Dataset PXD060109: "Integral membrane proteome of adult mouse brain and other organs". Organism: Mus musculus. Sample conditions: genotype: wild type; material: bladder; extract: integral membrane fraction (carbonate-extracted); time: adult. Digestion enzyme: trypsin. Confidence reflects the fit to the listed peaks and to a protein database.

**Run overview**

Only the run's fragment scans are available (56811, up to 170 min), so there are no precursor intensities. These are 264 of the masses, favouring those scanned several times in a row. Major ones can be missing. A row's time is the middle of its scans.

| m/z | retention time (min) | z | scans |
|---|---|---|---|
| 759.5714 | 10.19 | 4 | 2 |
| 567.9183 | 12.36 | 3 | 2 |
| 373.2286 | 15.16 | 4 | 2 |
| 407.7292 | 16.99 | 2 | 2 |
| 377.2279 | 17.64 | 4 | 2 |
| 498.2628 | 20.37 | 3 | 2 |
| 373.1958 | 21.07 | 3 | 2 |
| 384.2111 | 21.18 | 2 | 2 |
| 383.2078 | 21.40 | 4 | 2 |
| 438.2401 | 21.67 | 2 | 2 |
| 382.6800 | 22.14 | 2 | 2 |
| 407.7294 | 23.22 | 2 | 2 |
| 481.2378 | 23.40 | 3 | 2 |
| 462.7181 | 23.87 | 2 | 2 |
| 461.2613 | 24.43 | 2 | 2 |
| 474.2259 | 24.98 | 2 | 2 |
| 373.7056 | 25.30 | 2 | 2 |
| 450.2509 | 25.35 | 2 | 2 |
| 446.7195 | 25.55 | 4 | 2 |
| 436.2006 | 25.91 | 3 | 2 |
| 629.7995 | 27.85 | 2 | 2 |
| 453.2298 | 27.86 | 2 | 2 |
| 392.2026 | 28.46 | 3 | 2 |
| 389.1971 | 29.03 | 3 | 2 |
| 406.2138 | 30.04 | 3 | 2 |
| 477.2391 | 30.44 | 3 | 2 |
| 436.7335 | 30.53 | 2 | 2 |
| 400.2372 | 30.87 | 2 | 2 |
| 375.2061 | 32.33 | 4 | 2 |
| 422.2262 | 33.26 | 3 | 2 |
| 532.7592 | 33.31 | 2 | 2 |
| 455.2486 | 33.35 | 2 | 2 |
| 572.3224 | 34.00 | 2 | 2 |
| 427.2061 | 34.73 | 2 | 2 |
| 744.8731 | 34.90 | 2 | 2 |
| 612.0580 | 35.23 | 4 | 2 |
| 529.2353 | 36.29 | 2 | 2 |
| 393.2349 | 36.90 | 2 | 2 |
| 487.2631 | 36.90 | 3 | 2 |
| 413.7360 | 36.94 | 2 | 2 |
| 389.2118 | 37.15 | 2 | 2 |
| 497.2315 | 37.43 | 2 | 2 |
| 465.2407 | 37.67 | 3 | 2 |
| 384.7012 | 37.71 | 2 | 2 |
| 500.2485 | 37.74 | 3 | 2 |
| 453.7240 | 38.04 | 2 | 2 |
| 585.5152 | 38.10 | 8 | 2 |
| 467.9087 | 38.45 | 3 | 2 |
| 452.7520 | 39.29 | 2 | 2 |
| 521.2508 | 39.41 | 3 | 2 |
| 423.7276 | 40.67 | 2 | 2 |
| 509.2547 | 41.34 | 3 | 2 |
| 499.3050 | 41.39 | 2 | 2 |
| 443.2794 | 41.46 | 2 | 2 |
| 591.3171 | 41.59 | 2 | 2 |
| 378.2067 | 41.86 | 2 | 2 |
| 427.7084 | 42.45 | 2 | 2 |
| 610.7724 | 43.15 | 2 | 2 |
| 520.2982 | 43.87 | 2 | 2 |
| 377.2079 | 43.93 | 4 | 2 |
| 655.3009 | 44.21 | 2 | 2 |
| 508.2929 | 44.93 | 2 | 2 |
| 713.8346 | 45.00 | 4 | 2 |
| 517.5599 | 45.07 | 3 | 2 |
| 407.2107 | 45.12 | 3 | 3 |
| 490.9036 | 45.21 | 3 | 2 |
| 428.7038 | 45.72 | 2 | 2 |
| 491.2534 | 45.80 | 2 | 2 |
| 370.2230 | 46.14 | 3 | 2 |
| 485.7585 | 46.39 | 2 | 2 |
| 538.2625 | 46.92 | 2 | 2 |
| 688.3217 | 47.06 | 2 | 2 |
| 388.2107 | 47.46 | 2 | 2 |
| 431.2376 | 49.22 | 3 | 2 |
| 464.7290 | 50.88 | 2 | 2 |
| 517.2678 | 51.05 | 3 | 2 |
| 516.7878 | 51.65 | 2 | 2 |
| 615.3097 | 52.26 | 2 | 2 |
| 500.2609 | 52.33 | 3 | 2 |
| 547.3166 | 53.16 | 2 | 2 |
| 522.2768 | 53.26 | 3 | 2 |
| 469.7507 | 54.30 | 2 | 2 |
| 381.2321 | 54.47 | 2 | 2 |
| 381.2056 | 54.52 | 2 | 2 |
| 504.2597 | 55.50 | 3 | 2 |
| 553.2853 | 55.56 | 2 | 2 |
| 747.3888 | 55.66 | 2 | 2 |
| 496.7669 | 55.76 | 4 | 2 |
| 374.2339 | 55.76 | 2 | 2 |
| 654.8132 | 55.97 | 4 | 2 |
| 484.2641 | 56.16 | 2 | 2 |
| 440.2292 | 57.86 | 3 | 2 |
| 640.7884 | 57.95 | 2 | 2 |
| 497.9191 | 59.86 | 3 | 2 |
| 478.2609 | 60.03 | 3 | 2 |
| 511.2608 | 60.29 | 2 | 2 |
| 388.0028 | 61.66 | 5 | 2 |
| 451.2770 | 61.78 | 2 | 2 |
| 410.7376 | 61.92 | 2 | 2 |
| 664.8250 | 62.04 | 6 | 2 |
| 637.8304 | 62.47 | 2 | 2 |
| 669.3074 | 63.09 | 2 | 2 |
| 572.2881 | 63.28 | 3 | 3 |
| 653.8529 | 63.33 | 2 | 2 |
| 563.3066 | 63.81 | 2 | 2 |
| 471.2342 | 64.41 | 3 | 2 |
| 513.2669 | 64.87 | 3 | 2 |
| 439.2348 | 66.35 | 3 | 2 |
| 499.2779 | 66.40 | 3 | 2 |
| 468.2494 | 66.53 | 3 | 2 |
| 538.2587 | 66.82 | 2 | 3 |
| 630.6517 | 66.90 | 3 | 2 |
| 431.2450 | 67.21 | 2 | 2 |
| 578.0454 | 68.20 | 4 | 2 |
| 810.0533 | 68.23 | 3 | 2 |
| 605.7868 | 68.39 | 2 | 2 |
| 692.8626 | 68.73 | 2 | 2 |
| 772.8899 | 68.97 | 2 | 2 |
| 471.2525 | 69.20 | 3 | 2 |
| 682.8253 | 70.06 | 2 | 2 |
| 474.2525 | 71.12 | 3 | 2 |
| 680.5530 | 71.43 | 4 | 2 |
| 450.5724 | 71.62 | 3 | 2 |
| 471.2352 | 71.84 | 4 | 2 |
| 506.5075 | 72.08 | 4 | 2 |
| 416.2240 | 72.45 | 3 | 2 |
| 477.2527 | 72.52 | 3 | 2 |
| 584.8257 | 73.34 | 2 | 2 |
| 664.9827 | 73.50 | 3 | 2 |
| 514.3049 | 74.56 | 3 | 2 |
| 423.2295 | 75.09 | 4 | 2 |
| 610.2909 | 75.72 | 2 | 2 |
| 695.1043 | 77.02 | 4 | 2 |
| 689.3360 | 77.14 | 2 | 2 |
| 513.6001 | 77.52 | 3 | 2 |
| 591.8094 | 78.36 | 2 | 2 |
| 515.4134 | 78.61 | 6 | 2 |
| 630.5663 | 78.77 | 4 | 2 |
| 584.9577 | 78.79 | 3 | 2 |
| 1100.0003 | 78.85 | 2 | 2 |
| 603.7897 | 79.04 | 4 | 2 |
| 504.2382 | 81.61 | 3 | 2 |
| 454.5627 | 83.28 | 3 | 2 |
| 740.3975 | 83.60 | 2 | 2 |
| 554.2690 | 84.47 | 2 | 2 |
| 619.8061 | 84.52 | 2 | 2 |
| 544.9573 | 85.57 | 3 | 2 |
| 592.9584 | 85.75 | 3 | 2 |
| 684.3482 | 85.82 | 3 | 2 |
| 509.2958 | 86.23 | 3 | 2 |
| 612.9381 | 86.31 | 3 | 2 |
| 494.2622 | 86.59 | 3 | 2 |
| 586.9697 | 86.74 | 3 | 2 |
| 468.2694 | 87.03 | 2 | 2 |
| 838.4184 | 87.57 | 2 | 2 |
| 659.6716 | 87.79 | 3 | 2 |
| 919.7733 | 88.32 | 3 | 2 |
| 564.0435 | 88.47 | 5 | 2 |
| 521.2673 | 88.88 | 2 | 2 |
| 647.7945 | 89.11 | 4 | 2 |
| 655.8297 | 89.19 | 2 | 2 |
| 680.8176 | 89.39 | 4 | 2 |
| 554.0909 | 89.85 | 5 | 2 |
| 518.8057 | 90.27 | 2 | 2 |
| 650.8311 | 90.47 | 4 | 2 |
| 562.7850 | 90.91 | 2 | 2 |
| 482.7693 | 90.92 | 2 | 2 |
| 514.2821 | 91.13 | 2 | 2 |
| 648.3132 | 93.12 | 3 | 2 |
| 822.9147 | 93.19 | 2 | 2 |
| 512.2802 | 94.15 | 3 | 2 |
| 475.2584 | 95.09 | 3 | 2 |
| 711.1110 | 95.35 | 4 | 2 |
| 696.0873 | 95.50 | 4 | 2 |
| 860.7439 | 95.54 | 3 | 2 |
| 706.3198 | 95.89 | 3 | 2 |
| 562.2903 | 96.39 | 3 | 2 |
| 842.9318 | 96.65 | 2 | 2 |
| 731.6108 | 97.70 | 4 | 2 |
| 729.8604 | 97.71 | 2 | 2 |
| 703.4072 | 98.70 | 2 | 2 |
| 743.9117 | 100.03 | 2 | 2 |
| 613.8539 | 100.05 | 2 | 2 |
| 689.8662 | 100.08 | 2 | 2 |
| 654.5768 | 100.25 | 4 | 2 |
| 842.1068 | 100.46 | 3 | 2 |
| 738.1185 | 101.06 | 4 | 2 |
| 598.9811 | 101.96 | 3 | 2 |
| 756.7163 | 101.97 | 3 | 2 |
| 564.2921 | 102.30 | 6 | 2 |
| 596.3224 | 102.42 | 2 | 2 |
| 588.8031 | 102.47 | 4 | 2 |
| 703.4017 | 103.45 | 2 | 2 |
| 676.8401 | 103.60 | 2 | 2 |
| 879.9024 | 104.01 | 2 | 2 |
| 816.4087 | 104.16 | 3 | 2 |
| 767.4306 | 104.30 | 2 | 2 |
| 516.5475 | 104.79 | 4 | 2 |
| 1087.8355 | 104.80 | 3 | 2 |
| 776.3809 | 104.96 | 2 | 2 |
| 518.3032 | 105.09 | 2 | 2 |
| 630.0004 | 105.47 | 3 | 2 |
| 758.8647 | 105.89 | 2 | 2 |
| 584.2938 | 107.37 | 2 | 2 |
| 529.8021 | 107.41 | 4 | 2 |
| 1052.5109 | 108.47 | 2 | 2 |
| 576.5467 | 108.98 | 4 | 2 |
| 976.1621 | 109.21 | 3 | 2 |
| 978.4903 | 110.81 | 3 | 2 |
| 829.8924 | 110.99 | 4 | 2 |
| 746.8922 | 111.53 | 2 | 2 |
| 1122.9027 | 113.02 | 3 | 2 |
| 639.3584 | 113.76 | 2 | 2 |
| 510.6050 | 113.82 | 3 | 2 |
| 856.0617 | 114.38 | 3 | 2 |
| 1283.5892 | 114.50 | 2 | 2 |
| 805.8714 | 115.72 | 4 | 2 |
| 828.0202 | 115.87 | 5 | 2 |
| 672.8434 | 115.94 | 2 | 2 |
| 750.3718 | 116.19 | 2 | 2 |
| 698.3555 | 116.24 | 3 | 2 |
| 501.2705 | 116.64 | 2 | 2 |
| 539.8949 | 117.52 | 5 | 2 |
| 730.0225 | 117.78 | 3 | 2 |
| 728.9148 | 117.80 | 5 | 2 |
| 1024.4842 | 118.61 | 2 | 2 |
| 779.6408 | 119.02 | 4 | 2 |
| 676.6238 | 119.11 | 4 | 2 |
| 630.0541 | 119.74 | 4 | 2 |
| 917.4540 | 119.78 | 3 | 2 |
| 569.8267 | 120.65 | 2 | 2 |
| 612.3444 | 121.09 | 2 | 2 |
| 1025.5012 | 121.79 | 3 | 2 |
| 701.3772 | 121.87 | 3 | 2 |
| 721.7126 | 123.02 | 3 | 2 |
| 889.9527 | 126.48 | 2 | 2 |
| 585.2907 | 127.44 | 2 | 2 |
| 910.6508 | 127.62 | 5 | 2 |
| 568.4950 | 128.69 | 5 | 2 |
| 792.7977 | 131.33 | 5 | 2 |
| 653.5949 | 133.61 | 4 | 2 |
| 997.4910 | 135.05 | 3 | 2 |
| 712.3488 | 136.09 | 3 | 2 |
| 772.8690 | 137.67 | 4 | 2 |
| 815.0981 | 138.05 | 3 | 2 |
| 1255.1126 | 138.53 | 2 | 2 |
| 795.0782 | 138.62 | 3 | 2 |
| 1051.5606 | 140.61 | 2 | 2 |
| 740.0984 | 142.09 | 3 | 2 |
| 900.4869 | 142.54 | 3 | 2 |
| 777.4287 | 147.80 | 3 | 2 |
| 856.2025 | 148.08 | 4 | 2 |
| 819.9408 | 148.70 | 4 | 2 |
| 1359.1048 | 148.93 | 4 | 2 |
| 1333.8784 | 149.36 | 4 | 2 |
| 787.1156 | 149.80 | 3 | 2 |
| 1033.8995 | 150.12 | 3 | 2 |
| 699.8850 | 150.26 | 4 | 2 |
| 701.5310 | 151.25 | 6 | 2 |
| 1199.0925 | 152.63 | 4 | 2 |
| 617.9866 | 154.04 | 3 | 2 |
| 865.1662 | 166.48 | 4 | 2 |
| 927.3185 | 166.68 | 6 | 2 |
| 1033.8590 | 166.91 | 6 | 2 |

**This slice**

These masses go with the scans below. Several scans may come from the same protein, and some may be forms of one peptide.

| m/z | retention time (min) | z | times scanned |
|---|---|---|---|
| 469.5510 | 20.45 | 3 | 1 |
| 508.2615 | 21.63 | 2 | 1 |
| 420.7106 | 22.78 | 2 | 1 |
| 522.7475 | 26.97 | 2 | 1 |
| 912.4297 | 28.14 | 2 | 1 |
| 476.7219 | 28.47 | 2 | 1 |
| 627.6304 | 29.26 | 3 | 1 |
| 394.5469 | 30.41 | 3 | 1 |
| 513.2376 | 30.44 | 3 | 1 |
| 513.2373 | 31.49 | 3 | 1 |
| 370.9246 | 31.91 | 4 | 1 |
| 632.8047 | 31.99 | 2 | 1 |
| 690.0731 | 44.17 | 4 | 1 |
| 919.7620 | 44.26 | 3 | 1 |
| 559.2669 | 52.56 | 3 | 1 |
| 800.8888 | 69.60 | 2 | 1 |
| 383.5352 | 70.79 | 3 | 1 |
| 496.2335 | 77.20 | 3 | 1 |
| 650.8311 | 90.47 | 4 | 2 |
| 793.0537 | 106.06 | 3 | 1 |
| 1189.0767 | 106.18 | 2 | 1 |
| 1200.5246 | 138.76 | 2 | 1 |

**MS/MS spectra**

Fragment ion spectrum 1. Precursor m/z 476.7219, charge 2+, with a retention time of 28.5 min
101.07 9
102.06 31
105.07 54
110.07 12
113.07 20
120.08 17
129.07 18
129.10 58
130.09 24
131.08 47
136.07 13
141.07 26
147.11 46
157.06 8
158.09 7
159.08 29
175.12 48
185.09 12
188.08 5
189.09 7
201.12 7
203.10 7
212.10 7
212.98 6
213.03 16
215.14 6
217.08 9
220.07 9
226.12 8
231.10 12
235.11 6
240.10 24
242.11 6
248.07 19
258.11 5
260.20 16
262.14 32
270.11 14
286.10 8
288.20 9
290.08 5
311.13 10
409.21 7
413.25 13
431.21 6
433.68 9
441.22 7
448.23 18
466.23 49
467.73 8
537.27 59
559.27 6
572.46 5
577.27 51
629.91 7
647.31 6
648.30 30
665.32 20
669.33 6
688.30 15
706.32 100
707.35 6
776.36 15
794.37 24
Interpretation: GTEQAGFDK (confidence 0.99)
Annotated peaks: 101.07 -> imm. Q, 102.06 -> imm. E, 120.08 -> imm. F, 129.10 -> y1-H2O, 130.09 -> y1-NH3, 131.08 -> a2, 141.07 -> b2-H2O, 147.11 -> y1, 159.08 -> b2, 262.14 -> y2, 270.11 -> b3-H2O, 409.21 -> y3, 466.23 -> y4, 537.27 -> y5, 647.31 -> y6-H2O, 648.30 -> y6-NH3, 665.32 -> y6, 776.36 -> y7-H2O, 794.37 -> y7

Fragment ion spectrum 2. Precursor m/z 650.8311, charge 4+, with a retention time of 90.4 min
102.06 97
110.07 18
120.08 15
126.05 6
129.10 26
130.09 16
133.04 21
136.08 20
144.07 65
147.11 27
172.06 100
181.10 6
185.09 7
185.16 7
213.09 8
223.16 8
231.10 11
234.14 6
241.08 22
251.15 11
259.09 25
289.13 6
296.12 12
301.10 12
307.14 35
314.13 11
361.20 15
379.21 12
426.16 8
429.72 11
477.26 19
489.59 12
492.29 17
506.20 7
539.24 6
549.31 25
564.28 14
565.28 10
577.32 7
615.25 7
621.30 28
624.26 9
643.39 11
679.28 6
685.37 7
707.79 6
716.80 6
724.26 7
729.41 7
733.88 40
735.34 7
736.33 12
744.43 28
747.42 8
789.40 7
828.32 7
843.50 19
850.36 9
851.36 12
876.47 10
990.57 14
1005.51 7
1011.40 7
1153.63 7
Interpretation: HIQIGPTEEEPSEYFVTGRPVSK (confidence 0.99)
Annotated peaks: 102.06 -> imm. E, 110.07 -> imm. H, 120.08 -> imm. F, 129.10 -> y1-H2O, 130.09 -> y1-NH3, 136.08 -> imm. Y, 147.11 -> y1, 223.16 -> a2, 234.14 -> y2, 251.15 -> b2, 296.12 -> int(EPS-H2O), 314.13 -> int(EPS), 361.20 -> b3-H2O, 379.21 -> b3, 429.72 -> b8-H2O^2+, 489.59 -> y13^3+, 492.29 -> b4, 549.31 -> b5, 577.32 -> y10^2+, 624.26 -> int(PSEYF), 643.39 -> y6, 729.41 -> b7-H2O, 733.88 -> y13^2+, 744.43 -> y7, 747.42 -> b7, 789.40 -> y14-H2O^2+, 843.50 -> y8, 990.57 -> y9, 1153.63 -> y10

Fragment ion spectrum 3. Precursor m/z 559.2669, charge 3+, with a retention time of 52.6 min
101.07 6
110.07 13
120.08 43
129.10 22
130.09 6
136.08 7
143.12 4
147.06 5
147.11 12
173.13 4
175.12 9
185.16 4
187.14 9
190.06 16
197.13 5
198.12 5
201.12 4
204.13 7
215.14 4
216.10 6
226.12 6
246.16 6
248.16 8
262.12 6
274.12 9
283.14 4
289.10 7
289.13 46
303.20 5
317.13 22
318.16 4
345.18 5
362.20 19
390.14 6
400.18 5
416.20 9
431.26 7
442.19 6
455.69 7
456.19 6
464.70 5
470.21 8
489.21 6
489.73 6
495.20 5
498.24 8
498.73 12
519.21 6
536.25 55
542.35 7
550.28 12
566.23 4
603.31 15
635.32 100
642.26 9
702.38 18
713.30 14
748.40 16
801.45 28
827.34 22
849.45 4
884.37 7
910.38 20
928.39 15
Interpretation: FNAHGDANTIVC(+71.04)NTK (confidence 0.90)
Annotated peaks: 110.07 -> imm. H, 120.08 -> imm. F, 129.10 -> y1-H2O, 130.09 -> y1-NH3, 147.11 -> y1, 187.14 -> int(TI-CO), 197.13 -> int(TI-H2O), 215.14 -> int(TI), 216.10 -> int(NT), 248.16 -> y2, 262.12 -> b2, 274.12 -> int(VC(+71.04)), 289.10 -> int(C(+71.04)N), 318.16 -> y5^2+, 345.18 -> y3-NH3, 362.20 -> y3, 390.14 -> int(C(+71.04)NT), 455.69 -> b9-H2O^2+, 456.19 -> b9-NH3^2+, 464.70 -> b9^2+, 470.21 -> b4, 489.21 -> int(VC(+71.04)NT), 536.25 -> y4, 635.32 -> y5, 642.26 -> b6, 713.30 -> b7, 748.40 -> y6, 827.34 -> b8, 849.45 -> y7, 910.38 -> b9-H2O, 928.39 -> b9

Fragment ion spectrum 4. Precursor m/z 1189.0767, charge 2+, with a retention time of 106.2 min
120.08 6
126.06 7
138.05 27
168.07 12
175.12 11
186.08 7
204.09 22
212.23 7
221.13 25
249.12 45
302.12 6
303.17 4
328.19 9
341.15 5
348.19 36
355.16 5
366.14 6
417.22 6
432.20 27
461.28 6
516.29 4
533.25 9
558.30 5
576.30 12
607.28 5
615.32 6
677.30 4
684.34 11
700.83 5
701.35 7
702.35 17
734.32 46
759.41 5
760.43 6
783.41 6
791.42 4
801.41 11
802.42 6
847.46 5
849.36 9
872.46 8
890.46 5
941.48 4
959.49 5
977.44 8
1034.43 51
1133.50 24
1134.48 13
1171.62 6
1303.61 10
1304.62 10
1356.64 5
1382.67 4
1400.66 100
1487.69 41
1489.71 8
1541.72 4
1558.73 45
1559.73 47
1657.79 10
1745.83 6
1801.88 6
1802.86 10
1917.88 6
Interpretation: TFVLDGSVASPGLVGGADGGSTPC(+57.02)R (confidence 0.99)
Annotated peaks: 120.08 -> imm. F, 175.12 -> y1, 221.13 -> a2, 249.12 -> b2, 328.19 -> int(VLD), 348.19 -> b3, 432.20 -> y3, 461.28 -> b4, 533.25 -> y4, 558.30 -> b5-H2O, 576.30 -> b5, 615.32 -> b6-H2O, 677.30 -> y6, 700.83 -> y15^2+, 702.35 -> b7-H2O, 734.32 -> y7, 801.41 -> b8-H2O, 849.36 -> y8, 872.46 -> b9-H2O, 890.46 -> b9, 959.49 -> b10-H2O, 1034.43 -> y11, 1133.50 -> y12, 1303.61 -> y14, 1304.62 -> y14 13C, 1400.66 -> y15, 1487.69 -> y16, 1541.72 -> y17-NH3, 1558.73 -> y17, 1559.73 -> y17 13C, 1657.79 -> y18, 1801.88 -> y20

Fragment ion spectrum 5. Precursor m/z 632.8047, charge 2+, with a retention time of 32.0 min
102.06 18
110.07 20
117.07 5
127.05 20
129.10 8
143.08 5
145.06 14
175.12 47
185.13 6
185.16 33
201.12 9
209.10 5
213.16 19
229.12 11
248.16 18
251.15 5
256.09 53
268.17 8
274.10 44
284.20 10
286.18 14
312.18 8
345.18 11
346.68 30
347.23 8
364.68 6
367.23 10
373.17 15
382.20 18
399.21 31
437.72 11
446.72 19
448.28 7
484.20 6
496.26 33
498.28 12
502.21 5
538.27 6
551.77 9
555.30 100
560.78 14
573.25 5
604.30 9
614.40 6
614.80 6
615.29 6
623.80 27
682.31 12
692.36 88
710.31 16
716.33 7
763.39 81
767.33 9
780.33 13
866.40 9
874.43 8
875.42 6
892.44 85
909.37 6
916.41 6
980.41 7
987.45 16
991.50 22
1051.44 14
Interpretation: GSEVEAHGVSHR (confidence 0.99)
Annotated peaks: 102.06 -> imm. E, 110.07 -> imm. H, 117.07 -> a2, 127.05 -> b2-H2O, 145.06 -> b2, 175.12 -> y1, 201.12 -> int(EV-CO), 209.10 -> int(AH), 229.12 -> int(EV), 256.09 -> b3-H2O, 274.10 -> b3, 312.18 -> y2, 345.18 -> a4, 346.68 -> y6^2+, 373.17 -> b4, 382.20 -> y7^2+, 399.21 -> y3, 437.72 -> y8-H2O^2+, 446.72 -> y8^2+, 484.20 -> b5-H2O, 496.26 -> y9^2+, 498.28 -> y4, 502.21 -> b5, 538.27 -> y5-NH3, 551.77 -> y10-H2O^2+, 555.30 -> y5, 560.78 -> y10^2+, 573.25 -> b6, 604.30 -> y11^2+, 623.80 -> precursor-H2O^2+, 682.31 -> a7, 692.36 -> y6, 710.31 -> b7, 763.39 -> y7, 767.33 -> b8, 866.40 -> b9, 874.43 -> y8-H2O, 875.42 -> y8-NH3, 892.44 -> y8, 991.50 -> y9

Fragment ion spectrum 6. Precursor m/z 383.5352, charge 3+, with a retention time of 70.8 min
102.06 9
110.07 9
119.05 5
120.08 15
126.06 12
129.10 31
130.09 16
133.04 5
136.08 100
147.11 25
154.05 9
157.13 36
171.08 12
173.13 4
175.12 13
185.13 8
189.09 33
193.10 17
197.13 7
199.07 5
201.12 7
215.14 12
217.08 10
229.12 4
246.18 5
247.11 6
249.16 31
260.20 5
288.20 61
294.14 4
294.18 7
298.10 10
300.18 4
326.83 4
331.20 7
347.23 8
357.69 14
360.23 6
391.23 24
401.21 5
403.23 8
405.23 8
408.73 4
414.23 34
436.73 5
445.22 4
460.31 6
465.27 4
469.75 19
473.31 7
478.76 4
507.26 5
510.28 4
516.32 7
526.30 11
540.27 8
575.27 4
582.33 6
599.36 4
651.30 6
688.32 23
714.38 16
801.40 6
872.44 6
Interpretation: YIAIC(+57.02)HPFK (confidence 0.95)
Annotated peaks: 110.07 -> imm. H, 120.08 -> imm. F, 129.10 -> y1-H2O, 130.09 -> y1-NH3, 133.04 -> imm. C(cam), 136.08 -> imm. Y, 147.11 -> y1, 249.16 -> a2, 294.18 -> y2, 391.23 -> y3, 401.21 -> y6^2+, 436.73 -> y7^2+, 510.28 -> y4-H2O, 688.32 -> y5, 801.40 -> y6, 872.44 -> y7

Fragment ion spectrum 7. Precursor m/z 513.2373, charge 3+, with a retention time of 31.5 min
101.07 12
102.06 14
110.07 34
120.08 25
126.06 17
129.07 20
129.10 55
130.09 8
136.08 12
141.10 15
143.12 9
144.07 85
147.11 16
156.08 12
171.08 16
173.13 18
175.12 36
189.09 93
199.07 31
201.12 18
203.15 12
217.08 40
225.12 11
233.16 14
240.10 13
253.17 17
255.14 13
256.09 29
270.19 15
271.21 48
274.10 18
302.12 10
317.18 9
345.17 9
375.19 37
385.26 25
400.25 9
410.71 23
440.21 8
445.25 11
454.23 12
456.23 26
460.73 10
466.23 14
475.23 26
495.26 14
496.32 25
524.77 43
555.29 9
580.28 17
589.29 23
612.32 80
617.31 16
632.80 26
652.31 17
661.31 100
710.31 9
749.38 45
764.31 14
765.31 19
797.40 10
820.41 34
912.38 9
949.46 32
Interpretation: DTGSEVEAHGVSH(+57.02)R (confidence 0.75); alternatively other (confidence 0.25)
Annotated peaks: 102.06 -> imm. E, 110.07 -> imm. H, 175.12 -> y1, 189.09 -> a2, 199.07 -> b2-H2O, 217.08 -> b2, 256.09 -> b3-H2O, 274.10 -> b3, 375.19 -> y6^2+, 410.71 -> y7^2+, 456.23 -> y3, 466.23 -> y8-H2O^2+, 475.23 -> y8^2+, 524.77 -> y9^2+, 555.29 -> y4, 580.28 -> y10-H2O^2+, 589.29 -> y10^2+, 612.32 -> y5, 632.80 -> y11^2+, 652.31 -> y12-H2O^2+, 661.31 -> y12^2+, 749.38 -> y6, 820.41 -> y7, 949.46 -> y8

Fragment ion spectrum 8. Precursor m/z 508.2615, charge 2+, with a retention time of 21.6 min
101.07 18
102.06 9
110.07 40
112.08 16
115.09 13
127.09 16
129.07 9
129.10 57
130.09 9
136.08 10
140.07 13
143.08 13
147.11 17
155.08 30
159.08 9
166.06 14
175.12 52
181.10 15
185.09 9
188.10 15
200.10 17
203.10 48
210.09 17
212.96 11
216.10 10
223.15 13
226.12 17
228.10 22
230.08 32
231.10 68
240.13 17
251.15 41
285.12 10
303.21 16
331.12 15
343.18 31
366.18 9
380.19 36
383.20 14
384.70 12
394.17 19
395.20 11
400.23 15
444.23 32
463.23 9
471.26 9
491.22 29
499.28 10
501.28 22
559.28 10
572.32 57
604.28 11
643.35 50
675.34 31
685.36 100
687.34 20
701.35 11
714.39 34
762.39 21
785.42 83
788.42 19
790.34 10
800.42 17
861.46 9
Interpretation: TEAAAATPQR (confidence 0.99)
Annotated peaks: 101.07 -> imm. Q, 102.06 -> imm. E, 175.12 -> y1, 203.10 -> a2, 231.10 -> b2, 383.20 -> y3-NH3, 384.70 -> y8-NH3^2+, 400.23 -> y3, 501.28 -> y4, 572.32 -> y5, 643.35 -> y6, 714.39 -> y7, 785.42 -> y8

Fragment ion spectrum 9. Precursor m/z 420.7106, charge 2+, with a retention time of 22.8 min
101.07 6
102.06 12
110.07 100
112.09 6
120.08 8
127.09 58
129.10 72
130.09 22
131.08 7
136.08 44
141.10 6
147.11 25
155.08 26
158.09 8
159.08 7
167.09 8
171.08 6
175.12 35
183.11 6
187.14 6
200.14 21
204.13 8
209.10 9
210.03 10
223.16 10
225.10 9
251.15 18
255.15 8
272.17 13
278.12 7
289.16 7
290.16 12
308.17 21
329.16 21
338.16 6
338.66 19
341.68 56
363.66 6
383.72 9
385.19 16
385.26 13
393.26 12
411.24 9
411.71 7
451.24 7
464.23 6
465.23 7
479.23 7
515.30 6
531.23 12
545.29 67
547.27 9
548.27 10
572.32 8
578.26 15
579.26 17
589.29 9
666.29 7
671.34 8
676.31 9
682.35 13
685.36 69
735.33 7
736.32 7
Interpretation: ASHC(+57.02)LPR (confidence 0.99)
Annotated peaks: 110.07 -> imm. H, 112.09 -> imm. R-NH3, 131.08 -> a2, 158.09 -> y1-NH3, 159.08 -> b2, 175.12 -> y1, 255.15 -> y2-NH3, 272.17 -> y2, 278.12 -> b3-H2O, 341.68 -> y5^2+, 385.19 -> y6^2+, 385.26 -> y3, 411.71 -> precursor-H2O^2+, 545.29 -> y4, 682.35 -> y5

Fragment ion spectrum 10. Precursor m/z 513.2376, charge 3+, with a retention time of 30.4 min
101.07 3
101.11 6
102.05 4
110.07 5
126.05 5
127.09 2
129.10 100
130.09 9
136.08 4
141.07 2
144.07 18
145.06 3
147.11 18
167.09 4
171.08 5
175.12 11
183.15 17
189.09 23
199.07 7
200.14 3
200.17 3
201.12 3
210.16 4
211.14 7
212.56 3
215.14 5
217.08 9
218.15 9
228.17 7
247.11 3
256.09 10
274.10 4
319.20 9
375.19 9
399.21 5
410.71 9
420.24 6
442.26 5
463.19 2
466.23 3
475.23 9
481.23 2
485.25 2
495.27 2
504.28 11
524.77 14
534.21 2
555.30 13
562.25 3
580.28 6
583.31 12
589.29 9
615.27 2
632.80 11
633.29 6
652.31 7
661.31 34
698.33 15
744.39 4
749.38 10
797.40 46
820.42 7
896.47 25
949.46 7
Compared with scan 5, this peptide measures about 273.10 Da heavier. Shared peaks include that scan's y1, y3 and y5. Moved by the same mass, divided by the ion's charge: scan 5's y9^2+ to 632.80 (y11^2+ here).
Interpretation: DTGSEVEAH(+57.02)GVSHR (confidence 0.75); alternatively other (confidence 0.25)
Annotated peaks: 102.05 -> imm. E, 110.07 -> imm. H, 175.12 -> y1, 189.09 -> a2, 199.07 -> b2-H2O, 217.08 -> b2, 256.09 -> b3-H2O, 274.10 -> b3, 375.19 -> y6^2+, 399.21 -> y3, 410.71 -> y7^2+, 466.23 -> y8-H2O^2+, 475.23 -> y8^2+, 524.77 -> y9^2+, 555.30 -> y5, 580.28 -> y10-H2O^2+, 589.29 -> y10^2+, 632.80 -> y11^2+, 652.31 -> y12-H2O^2+, 661.31 -> y12^2+, 749.38 -> y6, 820.42 -> y7, 949.46 -> y8

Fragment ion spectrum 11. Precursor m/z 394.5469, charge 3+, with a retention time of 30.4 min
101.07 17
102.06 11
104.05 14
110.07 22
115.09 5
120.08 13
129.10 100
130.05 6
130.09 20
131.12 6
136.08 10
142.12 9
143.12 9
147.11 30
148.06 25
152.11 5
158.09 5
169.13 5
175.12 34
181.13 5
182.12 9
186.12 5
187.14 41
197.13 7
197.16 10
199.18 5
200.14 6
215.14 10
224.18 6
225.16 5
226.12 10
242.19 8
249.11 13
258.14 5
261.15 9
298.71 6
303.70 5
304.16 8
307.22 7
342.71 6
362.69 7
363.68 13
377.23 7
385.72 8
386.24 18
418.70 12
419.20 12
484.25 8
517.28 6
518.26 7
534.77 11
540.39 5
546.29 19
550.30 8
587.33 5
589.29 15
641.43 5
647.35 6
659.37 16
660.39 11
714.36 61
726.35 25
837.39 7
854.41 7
Interpretation: LTLQHANQEK (confidence 0.99)
Annotated peaks: 101.07 -> imm. Q, 102.06 -> imm. E, 110.07 -> imm. H, 129.10 -> y1-H2O, 130.09 -> y1-NH3, 147.11 -> y1, 187.14 -> a2, 197.13 -> b2-H2O, 215.14 -> b2, 258.14 -> y2-H2O, 363.68 -> y6^2+, 418.70 -> y7-H2O^2+, 419.20 -> y7-NH3^2+, 484.25 -> y8^2+, 518.26 -> y4, 534.77 -> y9^2+, 589.29 -> y5, 647.35 -> b6-NH3, 726.35 -> y6, 837.39 -> y7-NH3, 854.41 -> y7

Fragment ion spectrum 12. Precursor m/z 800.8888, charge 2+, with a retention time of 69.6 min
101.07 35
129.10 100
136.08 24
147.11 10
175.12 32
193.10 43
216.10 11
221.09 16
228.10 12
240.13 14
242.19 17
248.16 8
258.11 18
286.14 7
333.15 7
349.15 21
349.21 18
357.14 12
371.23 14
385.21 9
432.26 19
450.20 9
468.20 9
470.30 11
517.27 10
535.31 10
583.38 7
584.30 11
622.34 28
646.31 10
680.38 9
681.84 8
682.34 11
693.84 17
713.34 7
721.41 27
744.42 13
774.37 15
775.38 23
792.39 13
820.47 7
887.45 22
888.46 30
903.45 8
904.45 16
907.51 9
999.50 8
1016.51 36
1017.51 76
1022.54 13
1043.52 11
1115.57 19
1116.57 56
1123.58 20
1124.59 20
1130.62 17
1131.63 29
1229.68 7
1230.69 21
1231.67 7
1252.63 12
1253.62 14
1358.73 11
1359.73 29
Interpretation: GYQETDSVVSSVTTK (confidence 0.99)
Annotated peaks: 101.07 -> imm. Q, 129.10 -> y1-H2O, 136.08 -> imm. Y, 147.11 -> y1, 193.10 -> a2, 221.09 -> b2, 248.16 -> y2, 349.15 -> b3, 349.21 -> y3, 535.31 -> y5, 622.34 -> y6, 681.84 -> y13-H2O^2+, 682.34 -> y13-NH3^2+, 721.41 -> y7, 820.47 -> y8, 907.51 -> y9, 1022.54 -> y10, 1123.58 -> y11, 1124.59 -> y11 13C, 1252.63 -> y12, 1253.62 -> y12 13C

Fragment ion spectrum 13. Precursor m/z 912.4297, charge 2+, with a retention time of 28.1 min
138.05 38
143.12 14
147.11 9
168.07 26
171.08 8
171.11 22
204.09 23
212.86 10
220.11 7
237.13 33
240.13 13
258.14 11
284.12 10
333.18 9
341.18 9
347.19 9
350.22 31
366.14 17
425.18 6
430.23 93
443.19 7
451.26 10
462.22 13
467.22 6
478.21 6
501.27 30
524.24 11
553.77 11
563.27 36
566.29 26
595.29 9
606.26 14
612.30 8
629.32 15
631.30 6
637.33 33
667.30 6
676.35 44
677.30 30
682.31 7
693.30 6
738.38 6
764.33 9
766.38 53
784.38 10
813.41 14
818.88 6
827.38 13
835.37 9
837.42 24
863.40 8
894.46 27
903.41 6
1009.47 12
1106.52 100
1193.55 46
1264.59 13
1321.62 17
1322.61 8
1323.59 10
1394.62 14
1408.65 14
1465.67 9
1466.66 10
Interpretation: VASTGSGASPGDAHQAPGEK (confidence 0.99)
Annotated peaks: 143.12 -> a2, 147.11 -> y1, 171.11 -> b2, 240.13 -> b3-H2O, 258.14 -> b3, 284.12 -> int(PGE), 333.18 -> y3, 341.18 -> b4-H2O, 430.23 -> y4, 478.21 -> int(PGDAH), 501.27 -> y5, 553.77 -> y11^2+, 606.26 -> int(PGDAHQ), 612.30 -> y6-NH3, 629.32 -> y6, 631.30 -> b8, 766.38 -> y7, 827.38 -> y18^2+, 837.42 -> y8, 1009.47 -> y10, 1106.52 -> y11, 1193.55 -> y12, 1264.59 -> y13, 1321.62 -> y14, 1323.59 -> b15, 1394.62 -> b16, 1408.65 -> y15, 1465.67 -> y16

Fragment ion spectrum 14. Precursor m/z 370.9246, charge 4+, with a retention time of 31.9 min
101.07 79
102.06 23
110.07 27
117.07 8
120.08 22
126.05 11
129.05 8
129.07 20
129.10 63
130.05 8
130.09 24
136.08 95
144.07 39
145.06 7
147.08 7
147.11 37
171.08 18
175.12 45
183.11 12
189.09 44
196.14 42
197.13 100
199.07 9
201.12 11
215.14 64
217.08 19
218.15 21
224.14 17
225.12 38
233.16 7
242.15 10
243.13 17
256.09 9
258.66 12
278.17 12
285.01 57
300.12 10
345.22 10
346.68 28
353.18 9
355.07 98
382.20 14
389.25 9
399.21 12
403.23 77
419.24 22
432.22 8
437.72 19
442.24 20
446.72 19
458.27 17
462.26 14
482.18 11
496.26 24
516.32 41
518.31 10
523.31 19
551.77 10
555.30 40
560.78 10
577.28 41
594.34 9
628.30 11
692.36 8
Relative to scan 5, the neutral mass is about 216.07 Da heavier. The peaks in common include that scan's y3, y5, y6, y6^2+, y7^2+, y8^2+, y9^2+ and y10^2+.
Interpretation: DTGSEVEAHGVSHR (confidence 0.99)
Annotated peaks: 102.06 -> imm. E, 110.07 -> imm. H, 175.12 -> y1, 189.09 -> a2, 199.07 -> b2-H2O, 217.08 -> b2, 256.09 -> b3-H2O, 346.68 -> y6^2+, 382.20 -> y7^2+, 399.21 -> y3, 437.72 -> y8-H2O^2+, 446.72 -> y8^2+, 496.26 -> y9^2+, 551.77 -> y10-H2O^2+, 555.30 -> y5, 560.78 -> y10^2+, 692.36 -> y6

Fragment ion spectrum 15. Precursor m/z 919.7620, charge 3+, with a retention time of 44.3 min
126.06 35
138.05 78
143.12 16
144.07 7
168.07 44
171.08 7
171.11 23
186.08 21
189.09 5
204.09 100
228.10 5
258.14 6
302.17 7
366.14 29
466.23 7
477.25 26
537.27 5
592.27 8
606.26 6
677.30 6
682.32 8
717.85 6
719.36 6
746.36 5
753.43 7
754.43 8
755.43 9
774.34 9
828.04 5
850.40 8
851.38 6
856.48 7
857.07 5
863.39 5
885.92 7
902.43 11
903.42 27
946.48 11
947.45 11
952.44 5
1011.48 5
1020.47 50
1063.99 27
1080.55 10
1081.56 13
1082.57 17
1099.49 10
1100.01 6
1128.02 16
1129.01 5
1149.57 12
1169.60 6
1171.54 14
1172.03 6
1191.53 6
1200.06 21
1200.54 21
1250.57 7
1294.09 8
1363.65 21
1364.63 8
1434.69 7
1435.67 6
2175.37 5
Against scan 13, this peptide measures about 933.42 Da heavier. Recurring here: scan 13's b2 and b3. Moved by the same mass, divided by the ion's charge: scan 13's y1 to 1080.55 (y10 here), y4 to 1363.65 (y13 here), y5 to 1434.69 (y14 here), y11^2+ to 1020.47 (y20^2+ here), y18^2+ to 1294.09 (y27^2+ here).
Interpretation: VASTGSGASPGDAHQAPGEKGTEQAGFDK (confidence 0.99)
Annotated peaks: 143.12 -> a2, 171.11 -> b2, 258.14 -> b3, 466.23 -> y4, 537.27 -> y5, 682.32 -> y13^2+, 717.85 -> y14^2+, 746.36 -> b17^2+, 850.40 -> y16^2+, 885.92 -> y17^2+, 903.42 -> b20^2+, 952.44 -> y9, 1011.48 -> y20-H2O^2+, 1020.47 -> y20^2+, 1063.99 -> y21^2+, 1080.55 -> y10, 1099.49 -> y22^2+, 1128.02 -> y23^2+, 1171.54 -> y24^2+, 1191.53 -> y25-NH3^2+, 1200.06 -> y25^2+, 1250.57 -> y26^2+, 1294.09 -> y27^2+, 1363.65 -> y13, 1434.69 -> y14

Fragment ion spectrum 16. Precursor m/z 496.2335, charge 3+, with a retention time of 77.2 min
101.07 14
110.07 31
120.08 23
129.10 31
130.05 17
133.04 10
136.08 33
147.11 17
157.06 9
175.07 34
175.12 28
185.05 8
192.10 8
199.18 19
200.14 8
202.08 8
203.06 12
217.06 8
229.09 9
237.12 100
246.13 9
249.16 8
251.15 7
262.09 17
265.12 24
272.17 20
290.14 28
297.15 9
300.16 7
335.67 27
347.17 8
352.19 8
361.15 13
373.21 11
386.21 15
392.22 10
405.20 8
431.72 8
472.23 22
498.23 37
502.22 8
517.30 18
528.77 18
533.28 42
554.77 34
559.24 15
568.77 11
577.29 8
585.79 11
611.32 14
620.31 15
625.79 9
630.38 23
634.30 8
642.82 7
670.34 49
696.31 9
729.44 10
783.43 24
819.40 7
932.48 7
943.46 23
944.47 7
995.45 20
Interpretation: DSNNLC(+57.02)LHFNPR (confidence 0.99)
Annotated peaks: 110.07 -> imm. H, 120.08 -> imm. F, 133.04 -> imm. C(cam), 175.07 -> a2, 175.12 -> y1, 185.05 -> b2-H2O, 203.06 -> b2, 272.17 -> y2, 335.67 -> y5^2+, 386.21 -> y3, 392.22 -> y6^2+, 472.23 -> y7^2+, 528.77 -> y8^2+, 533.28 -> y4, 577.29 -> y9-NH3^2+, 585.79 -> y9^2+, 634.30 -> y10-NH3^2+, 642.82 -> y10^2+, 670.34 -> y5, 783.43 -> y6, 943.46 -> y7
Another precursor seems to contribute: M(+15.99)NVLADALK, 2+, precursor 495.77. Ions: 147.11 -> y1, 262.09 -> b2, 361.15 -> b3, 517.30 -> y5, 630.38 -> y6, 729.44 -> y7

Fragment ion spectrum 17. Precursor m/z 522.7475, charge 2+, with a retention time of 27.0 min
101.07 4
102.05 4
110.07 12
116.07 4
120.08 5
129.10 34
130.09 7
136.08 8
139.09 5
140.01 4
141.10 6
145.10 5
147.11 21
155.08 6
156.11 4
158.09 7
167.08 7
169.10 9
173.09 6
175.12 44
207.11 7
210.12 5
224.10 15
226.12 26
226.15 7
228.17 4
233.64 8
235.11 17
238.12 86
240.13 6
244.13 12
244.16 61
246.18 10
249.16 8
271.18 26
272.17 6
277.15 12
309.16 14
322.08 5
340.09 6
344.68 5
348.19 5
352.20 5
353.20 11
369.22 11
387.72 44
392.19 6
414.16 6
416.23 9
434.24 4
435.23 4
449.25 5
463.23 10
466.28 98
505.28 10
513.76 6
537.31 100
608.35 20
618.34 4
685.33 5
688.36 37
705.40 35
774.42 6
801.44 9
Interpretation: not identified

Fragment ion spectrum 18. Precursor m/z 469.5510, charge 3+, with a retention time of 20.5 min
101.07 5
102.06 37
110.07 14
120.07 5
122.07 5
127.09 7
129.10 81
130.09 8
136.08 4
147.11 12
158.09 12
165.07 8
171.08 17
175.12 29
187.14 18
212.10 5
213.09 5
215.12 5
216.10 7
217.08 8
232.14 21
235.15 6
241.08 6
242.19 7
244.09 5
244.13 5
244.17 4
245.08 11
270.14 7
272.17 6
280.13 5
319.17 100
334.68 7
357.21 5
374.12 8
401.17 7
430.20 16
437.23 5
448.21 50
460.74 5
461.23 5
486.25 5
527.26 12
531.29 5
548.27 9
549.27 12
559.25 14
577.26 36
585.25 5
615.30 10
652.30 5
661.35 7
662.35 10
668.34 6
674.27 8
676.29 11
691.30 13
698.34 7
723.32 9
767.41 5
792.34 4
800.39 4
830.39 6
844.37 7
Interpretation: LKDEETNEESGR (confidence 0.98)
Annotated peaks: 102.06 -> imm. E, 158.09 -> y1-NH3, 175.12 -> y1, 215.12 -> y2-NH3, 216.10 -> y4-NH3^2+, 217.08 -> int(ES), 232.14 -> y2, 242.19 -> b2, 244.09 -> int(NE), 244.13 -> int(KD), 245.08 -> int(DE), 280.13 -> y5-H2O^2+, 319.17 -> y3, 357.21 -> b3, 374.12 -> int(DEE), 430.20 -> y4-H2O, 448.21 -> y4, 486.25 -> b4, 559.25 -> y5-H2O, 577.26 -> y5, 615.30 -> b5, 674.27 -> y6-NH3, 691.30 -> y6, 698.34 -> b6-H2O, 792.34 -> y7, 830.39 -> b7

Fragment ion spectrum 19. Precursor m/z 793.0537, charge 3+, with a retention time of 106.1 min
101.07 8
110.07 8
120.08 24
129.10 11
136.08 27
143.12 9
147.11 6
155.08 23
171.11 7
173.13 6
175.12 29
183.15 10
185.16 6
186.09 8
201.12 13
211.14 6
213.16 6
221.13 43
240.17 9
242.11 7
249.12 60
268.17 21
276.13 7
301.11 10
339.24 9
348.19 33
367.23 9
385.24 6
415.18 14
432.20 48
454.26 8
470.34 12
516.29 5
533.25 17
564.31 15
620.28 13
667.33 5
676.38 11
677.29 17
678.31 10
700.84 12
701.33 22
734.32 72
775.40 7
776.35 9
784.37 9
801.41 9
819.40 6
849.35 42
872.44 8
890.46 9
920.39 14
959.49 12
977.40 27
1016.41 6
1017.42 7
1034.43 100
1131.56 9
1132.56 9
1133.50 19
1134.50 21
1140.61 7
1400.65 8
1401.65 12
The same neutral mass as scan 4, in a different charge state and at about the same time. The peaks in common include that scan's y3, y4, y7, y8, y11, y12, y15 and y15^2+.
Interpretation: TFVLDGSVASPGLVGGADGGSTPC(+57.02)R (confidence 0.99)
Annotated peaks: 120.08 -> imm. F, 143.12 -> int(VA-CO), 155.08 -> int(PG), 171.11 -> int(VA), 175.12 -> y1, 185.16 -> int(VL-CO), 186.09 -> int(GGA), 213.16 -> int(VL), 221.13 -> a2, 242.11 -> int(SPG), 249.12 -> b2, 268.17 -> int(PGL), 301.11 -> int(GGAD), 348.19 -> b3, 367.23 -> int(PGLV), 415.18 -> y3-NH3, 432.20 -> y3, 533.25 -> y4, 620.28 -> y5, 700.84 -> y15^2+, 734.32 -> y7, 801.41 -> b8-H2O, 849.35 -> y8, 872.44 -> b9-H2O, 890.46 -> b9, 920.39 -> y9, 959.49 -> b10-H2O, 977.40 -> y10, 1016.41 -> y11-H2O, 1017.42 -> y11-H2O 13C, 1034.43 -> y11, 1131.56 -> b12, 1132.56 -> b12 13C, 1133.50 -> y12, 1134.50 -> y12 13C, 1400.65 -> y15, 1401.65 -> y15 13C

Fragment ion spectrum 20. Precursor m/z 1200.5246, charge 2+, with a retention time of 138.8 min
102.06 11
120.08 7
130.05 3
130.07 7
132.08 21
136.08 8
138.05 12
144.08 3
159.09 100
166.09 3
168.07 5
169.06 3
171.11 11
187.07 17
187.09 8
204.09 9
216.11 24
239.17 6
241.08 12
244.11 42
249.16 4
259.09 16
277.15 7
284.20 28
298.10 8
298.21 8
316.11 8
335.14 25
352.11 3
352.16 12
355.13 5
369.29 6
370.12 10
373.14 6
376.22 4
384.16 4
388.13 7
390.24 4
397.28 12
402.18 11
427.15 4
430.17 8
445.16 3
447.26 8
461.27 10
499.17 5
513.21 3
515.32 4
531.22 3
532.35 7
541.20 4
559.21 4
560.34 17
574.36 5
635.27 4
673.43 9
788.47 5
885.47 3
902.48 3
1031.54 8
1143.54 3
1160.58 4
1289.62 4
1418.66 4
Interpretation: VALLYLDNEEEEEEEGEGWF (confidence 0.99)
Annotated peaks: 102.06 -> imm. E, 120.08 -> imm. F, 136.08 -> imm. Y, 159.09 -> imm. W, 166.09 -> y1, 171.11 -> b2, 284.20 -> b3, 298.10 -> int(EEG-H2O), 298.21 -> int(ALL), 316.11 -> int(EEG), 352.16 -> y2, 369.29 -> a4, 370.12 -> int(EEE-H2O), 373.14 -> int(NEE), 388.13 -> int(EEE), 390.24 -> int(LLY), 397.28 -> b4, 430.17 -> int(GEGW), 445.16 -> int(EEEG), 461.27 -> int(ALLY), 532.35 -> a5, 560.34 -> b5, 673.43 -> b6, 885.47 -> b8-NH3, 902.48 -> b8, 1031.54 -> b9, 1143.54 -> b10-NH3, 1160.58 -> b10, 1289.62 -> b11, 1418.66 -> b12

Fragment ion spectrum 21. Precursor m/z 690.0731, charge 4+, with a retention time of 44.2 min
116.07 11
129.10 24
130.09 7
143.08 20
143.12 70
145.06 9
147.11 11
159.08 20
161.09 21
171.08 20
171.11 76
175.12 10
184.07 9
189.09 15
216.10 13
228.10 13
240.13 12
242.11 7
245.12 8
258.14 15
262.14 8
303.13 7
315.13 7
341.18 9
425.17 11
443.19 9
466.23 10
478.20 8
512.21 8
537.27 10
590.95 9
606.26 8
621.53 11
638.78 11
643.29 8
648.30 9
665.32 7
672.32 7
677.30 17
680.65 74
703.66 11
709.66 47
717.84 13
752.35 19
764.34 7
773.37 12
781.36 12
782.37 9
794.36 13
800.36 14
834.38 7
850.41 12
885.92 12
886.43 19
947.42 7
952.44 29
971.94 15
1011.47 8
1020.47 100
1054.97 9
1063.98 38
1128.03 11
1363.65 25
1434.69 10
Same neutral mass as scan 15, in a different charge state and at about the same time. The peaks in common include scan 15's y13, y14, y14^2+, y16^2+, y17^2+, y20^2+, y21^2+ and y23^2+.
Interpretation: VASTGSGASPGDAHQAPGEKGTEQAGFDK (confidence 0.99)
Annotated peaks: 129.10 -> y1-H2O, 130.09 -> y1-NH3, 143.12 -> a2, 145.06 -> int(GS), 147.11 -> y1, 159.08 -> int(AS), 161.09 -> int(ST-CO), 171.08 -> int(ST-H2O), 171.11 -> b2, 189.09 -> int(ST), 216.10 -> int(SGA), 240.13 -> b3-H2O, 242.11 -> int(SPG), 258.14 -> b3, 262.14 -> y2, 303.13 -> int(TGSG), 341.18 -> b4-H2O, 466.23 -> y4, 478.20 -> int(PGDAH), 537.27 -> y5, 590.95 -> y17^3+, 606.26 -> int(PGDAHQ), 648.30 -> y19^3+, 665.32 -> y6, 680.65 -> y20^3+, 709.66 -> y21^3+, 717.84 -> y14^2+, 752.35 -> y23^3+, 773.37 -> y15-NH3^2+, 781.36 -> y24^3+, 794.36 -> y7, 800.36 -> y25^3+, 850.41 -> y16^2+, 885.92 -> y17^2+, 886.43 -> y17^2+ 13C, 952.44 -> y9, 971.94 -> y19^2+, 1011.47 -> y20-H2O^2+, 1020.47 -> y20^2+, 1054.97 -> y21-H2O^2+, 1063.98 -> y21^2+, 1128.03 -> y23^2+, 1363.65 -> y13, 1434.69 -> y14

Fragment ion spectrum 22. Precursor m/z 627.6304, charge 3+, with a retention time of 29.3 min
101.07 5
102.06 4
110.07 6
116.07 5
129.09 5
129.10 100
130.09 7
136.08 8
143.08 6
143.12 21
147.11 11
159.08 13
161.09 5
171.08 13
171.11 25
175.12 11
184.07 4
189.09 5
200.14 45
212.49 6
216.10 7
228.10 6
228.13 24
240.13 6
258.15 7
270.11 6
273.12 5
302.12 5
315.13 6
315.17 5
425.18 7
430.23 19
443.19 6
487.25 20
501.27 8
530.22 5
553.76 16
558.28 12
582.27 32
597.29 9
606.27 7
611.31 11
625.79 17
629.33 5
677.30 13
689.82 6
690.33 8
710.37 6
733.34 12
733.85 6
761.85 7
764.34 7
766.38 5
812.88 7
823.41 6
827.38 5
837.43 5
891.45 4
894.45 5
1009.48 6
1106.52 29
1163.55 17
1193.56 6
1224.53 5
Relative to scan 13, this peptide measures about 57.02 Da heavier. Recurring here: scan 13's b2, b3, y1, y4, y5 and y6. Moved by the same mass, divided by the ion's charge: scan 13's y7 to 823.41, y8 to 894.45, y11 to 1163.55, y11^2+ to 582.27.
Interpretation: VASTGSGASPGDAH(+57.02)QAPGEK (confidence 0.55); alternatively VASTGSGASPGD(+57.02)AHQAPGEK (confidence 0.05); alternatively other (confidence 0.40)
Annotated peaks, assuming the first: 101.07 -> imm. Q, 102.06 -> imm. E, 110.07 -> imm. H, 129.10 -> y1-H2O, 130.09 -> y1-NH3, 143.12 -> a2, 147.11 -> y1, 171.11 -> b2, 216.10 -> int(SGA), 240.13 -> b3-H2O, 258.15 -> b3, 270.11 -> int(PGD), 273.12 -> int(GSGA), 315.17 -> y6^2+, 430.23 -> y4, 501.27 -> y5, 582.27 -> y11^2+, 611.31 -> y6-H2O, 625.79 -> y12^2+, 629.33 -> y6, 689.82 -> y14^2+, 690.33 -> y14^2+ 13C, 733.34 -> y15^2+, 761.85 -> y16^2+, 823.41 -> y7, 894.45 -> y8, 1009.48 -> y9, 1163.55 -> y11

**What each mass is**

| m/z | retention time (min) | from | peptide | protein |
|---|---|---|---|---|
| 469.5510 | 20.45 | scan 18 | LKDEETNEESGR | Erbin |
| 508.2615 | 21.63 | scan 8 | TEAAAATPQR | Bag3 |
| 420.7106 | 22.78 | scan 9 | ASHC(+57.02)LPR | P2rx4 |
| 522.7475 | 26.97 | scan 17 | unassigned | - |
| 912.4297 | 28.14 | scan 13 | VASTGSGASPGDAHQAPGEK | Synm |
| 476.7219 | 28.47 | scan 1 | GTEQAGFDK | Synm |
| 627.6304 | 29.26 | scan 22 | VASTGSGASPGDAH(+57.02)QAPGEK (uncertain) | Synm, if the peptide is right |
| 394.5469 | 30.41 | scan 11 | LTLQHANQEK | Gpr39 |
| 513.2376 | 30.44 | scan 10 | DTGSEVEAH(+57.02)GVSHR (uncertain) | Synm, if the peptide is right |
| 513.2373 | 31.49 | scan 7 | DTGSEVEAHGVSH(+57.02)R (uncertain) | Synm, if the peptide is right |
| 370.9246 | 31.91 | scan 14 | DTGSEVEAHGVSHR | Synm |
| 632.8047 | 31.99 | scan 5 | GSEVEAHGVSHR | Synm |
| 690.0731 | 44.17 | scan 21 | VASTGSGASPGDAHQAPGEKGTEQAGFDK | Synm |
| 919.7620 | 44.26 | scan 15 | VASTGSGASPGDAHQAPGEKGTEQAGFDK | Synm |
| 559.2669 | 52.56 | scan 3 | FNAHGDANTIVC(+71.04)NTK | Lgals1 |
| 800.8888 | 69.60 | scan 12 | GYQETDSVVSSVTTK | P2rx4 |
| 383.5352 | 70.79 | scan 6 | YIAIC(+57.02)HPFK | Gpr39 (or a close relative) |
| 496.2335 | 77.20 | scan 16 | DSNNLC(+57.02)LHFNPR | Lgals1 |
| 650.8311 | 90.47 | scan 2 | HIQIGPTEEEPSEYFVTGRPVSK | Synm |
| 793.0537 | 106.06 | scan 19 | TFVLDGSVASPGLVGGADGGSTPC(+57.02)R | Synm |
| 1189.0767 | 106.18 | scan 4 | TFVLDGSVASPGLVGGADGGSTPC(+57.02)R | Synm |
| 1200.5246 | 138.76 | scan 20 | VALLYLDNEEEEEEEGEGWF | Synm |

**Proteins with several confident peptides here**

- Scans 1, 2, 4, 5, 13, 14, 15, 19, 20 and 21: 8 peptides of Synemin (Synm, Q70IV5). These scans cover residues 1393-1440, 1468-1481, 1494-1522 and 1542-1561 of its 1561 residues. Scans 7, 10 and 22 may belong here too.
- Scans 3 and 16: 2 peptides of Galectin-1 (Lgals1, P16045). These scans cover residues 38-64 of its 135 residues.
- Scans 6 and 11: 2 peptides of G-protein coupled receptor 39 (Gpr39, Q5U431). These scans cover residues 134-142 and 363-372 of its 456 residues. 1 of the peptides could also come from a close relative.
- Scans 9 and 12: 2 peptides of P2X purinoceptor 4 (P2rx4, Q9JJX6). These scans cover residues 53-67 and 267-273 of its 388 residues.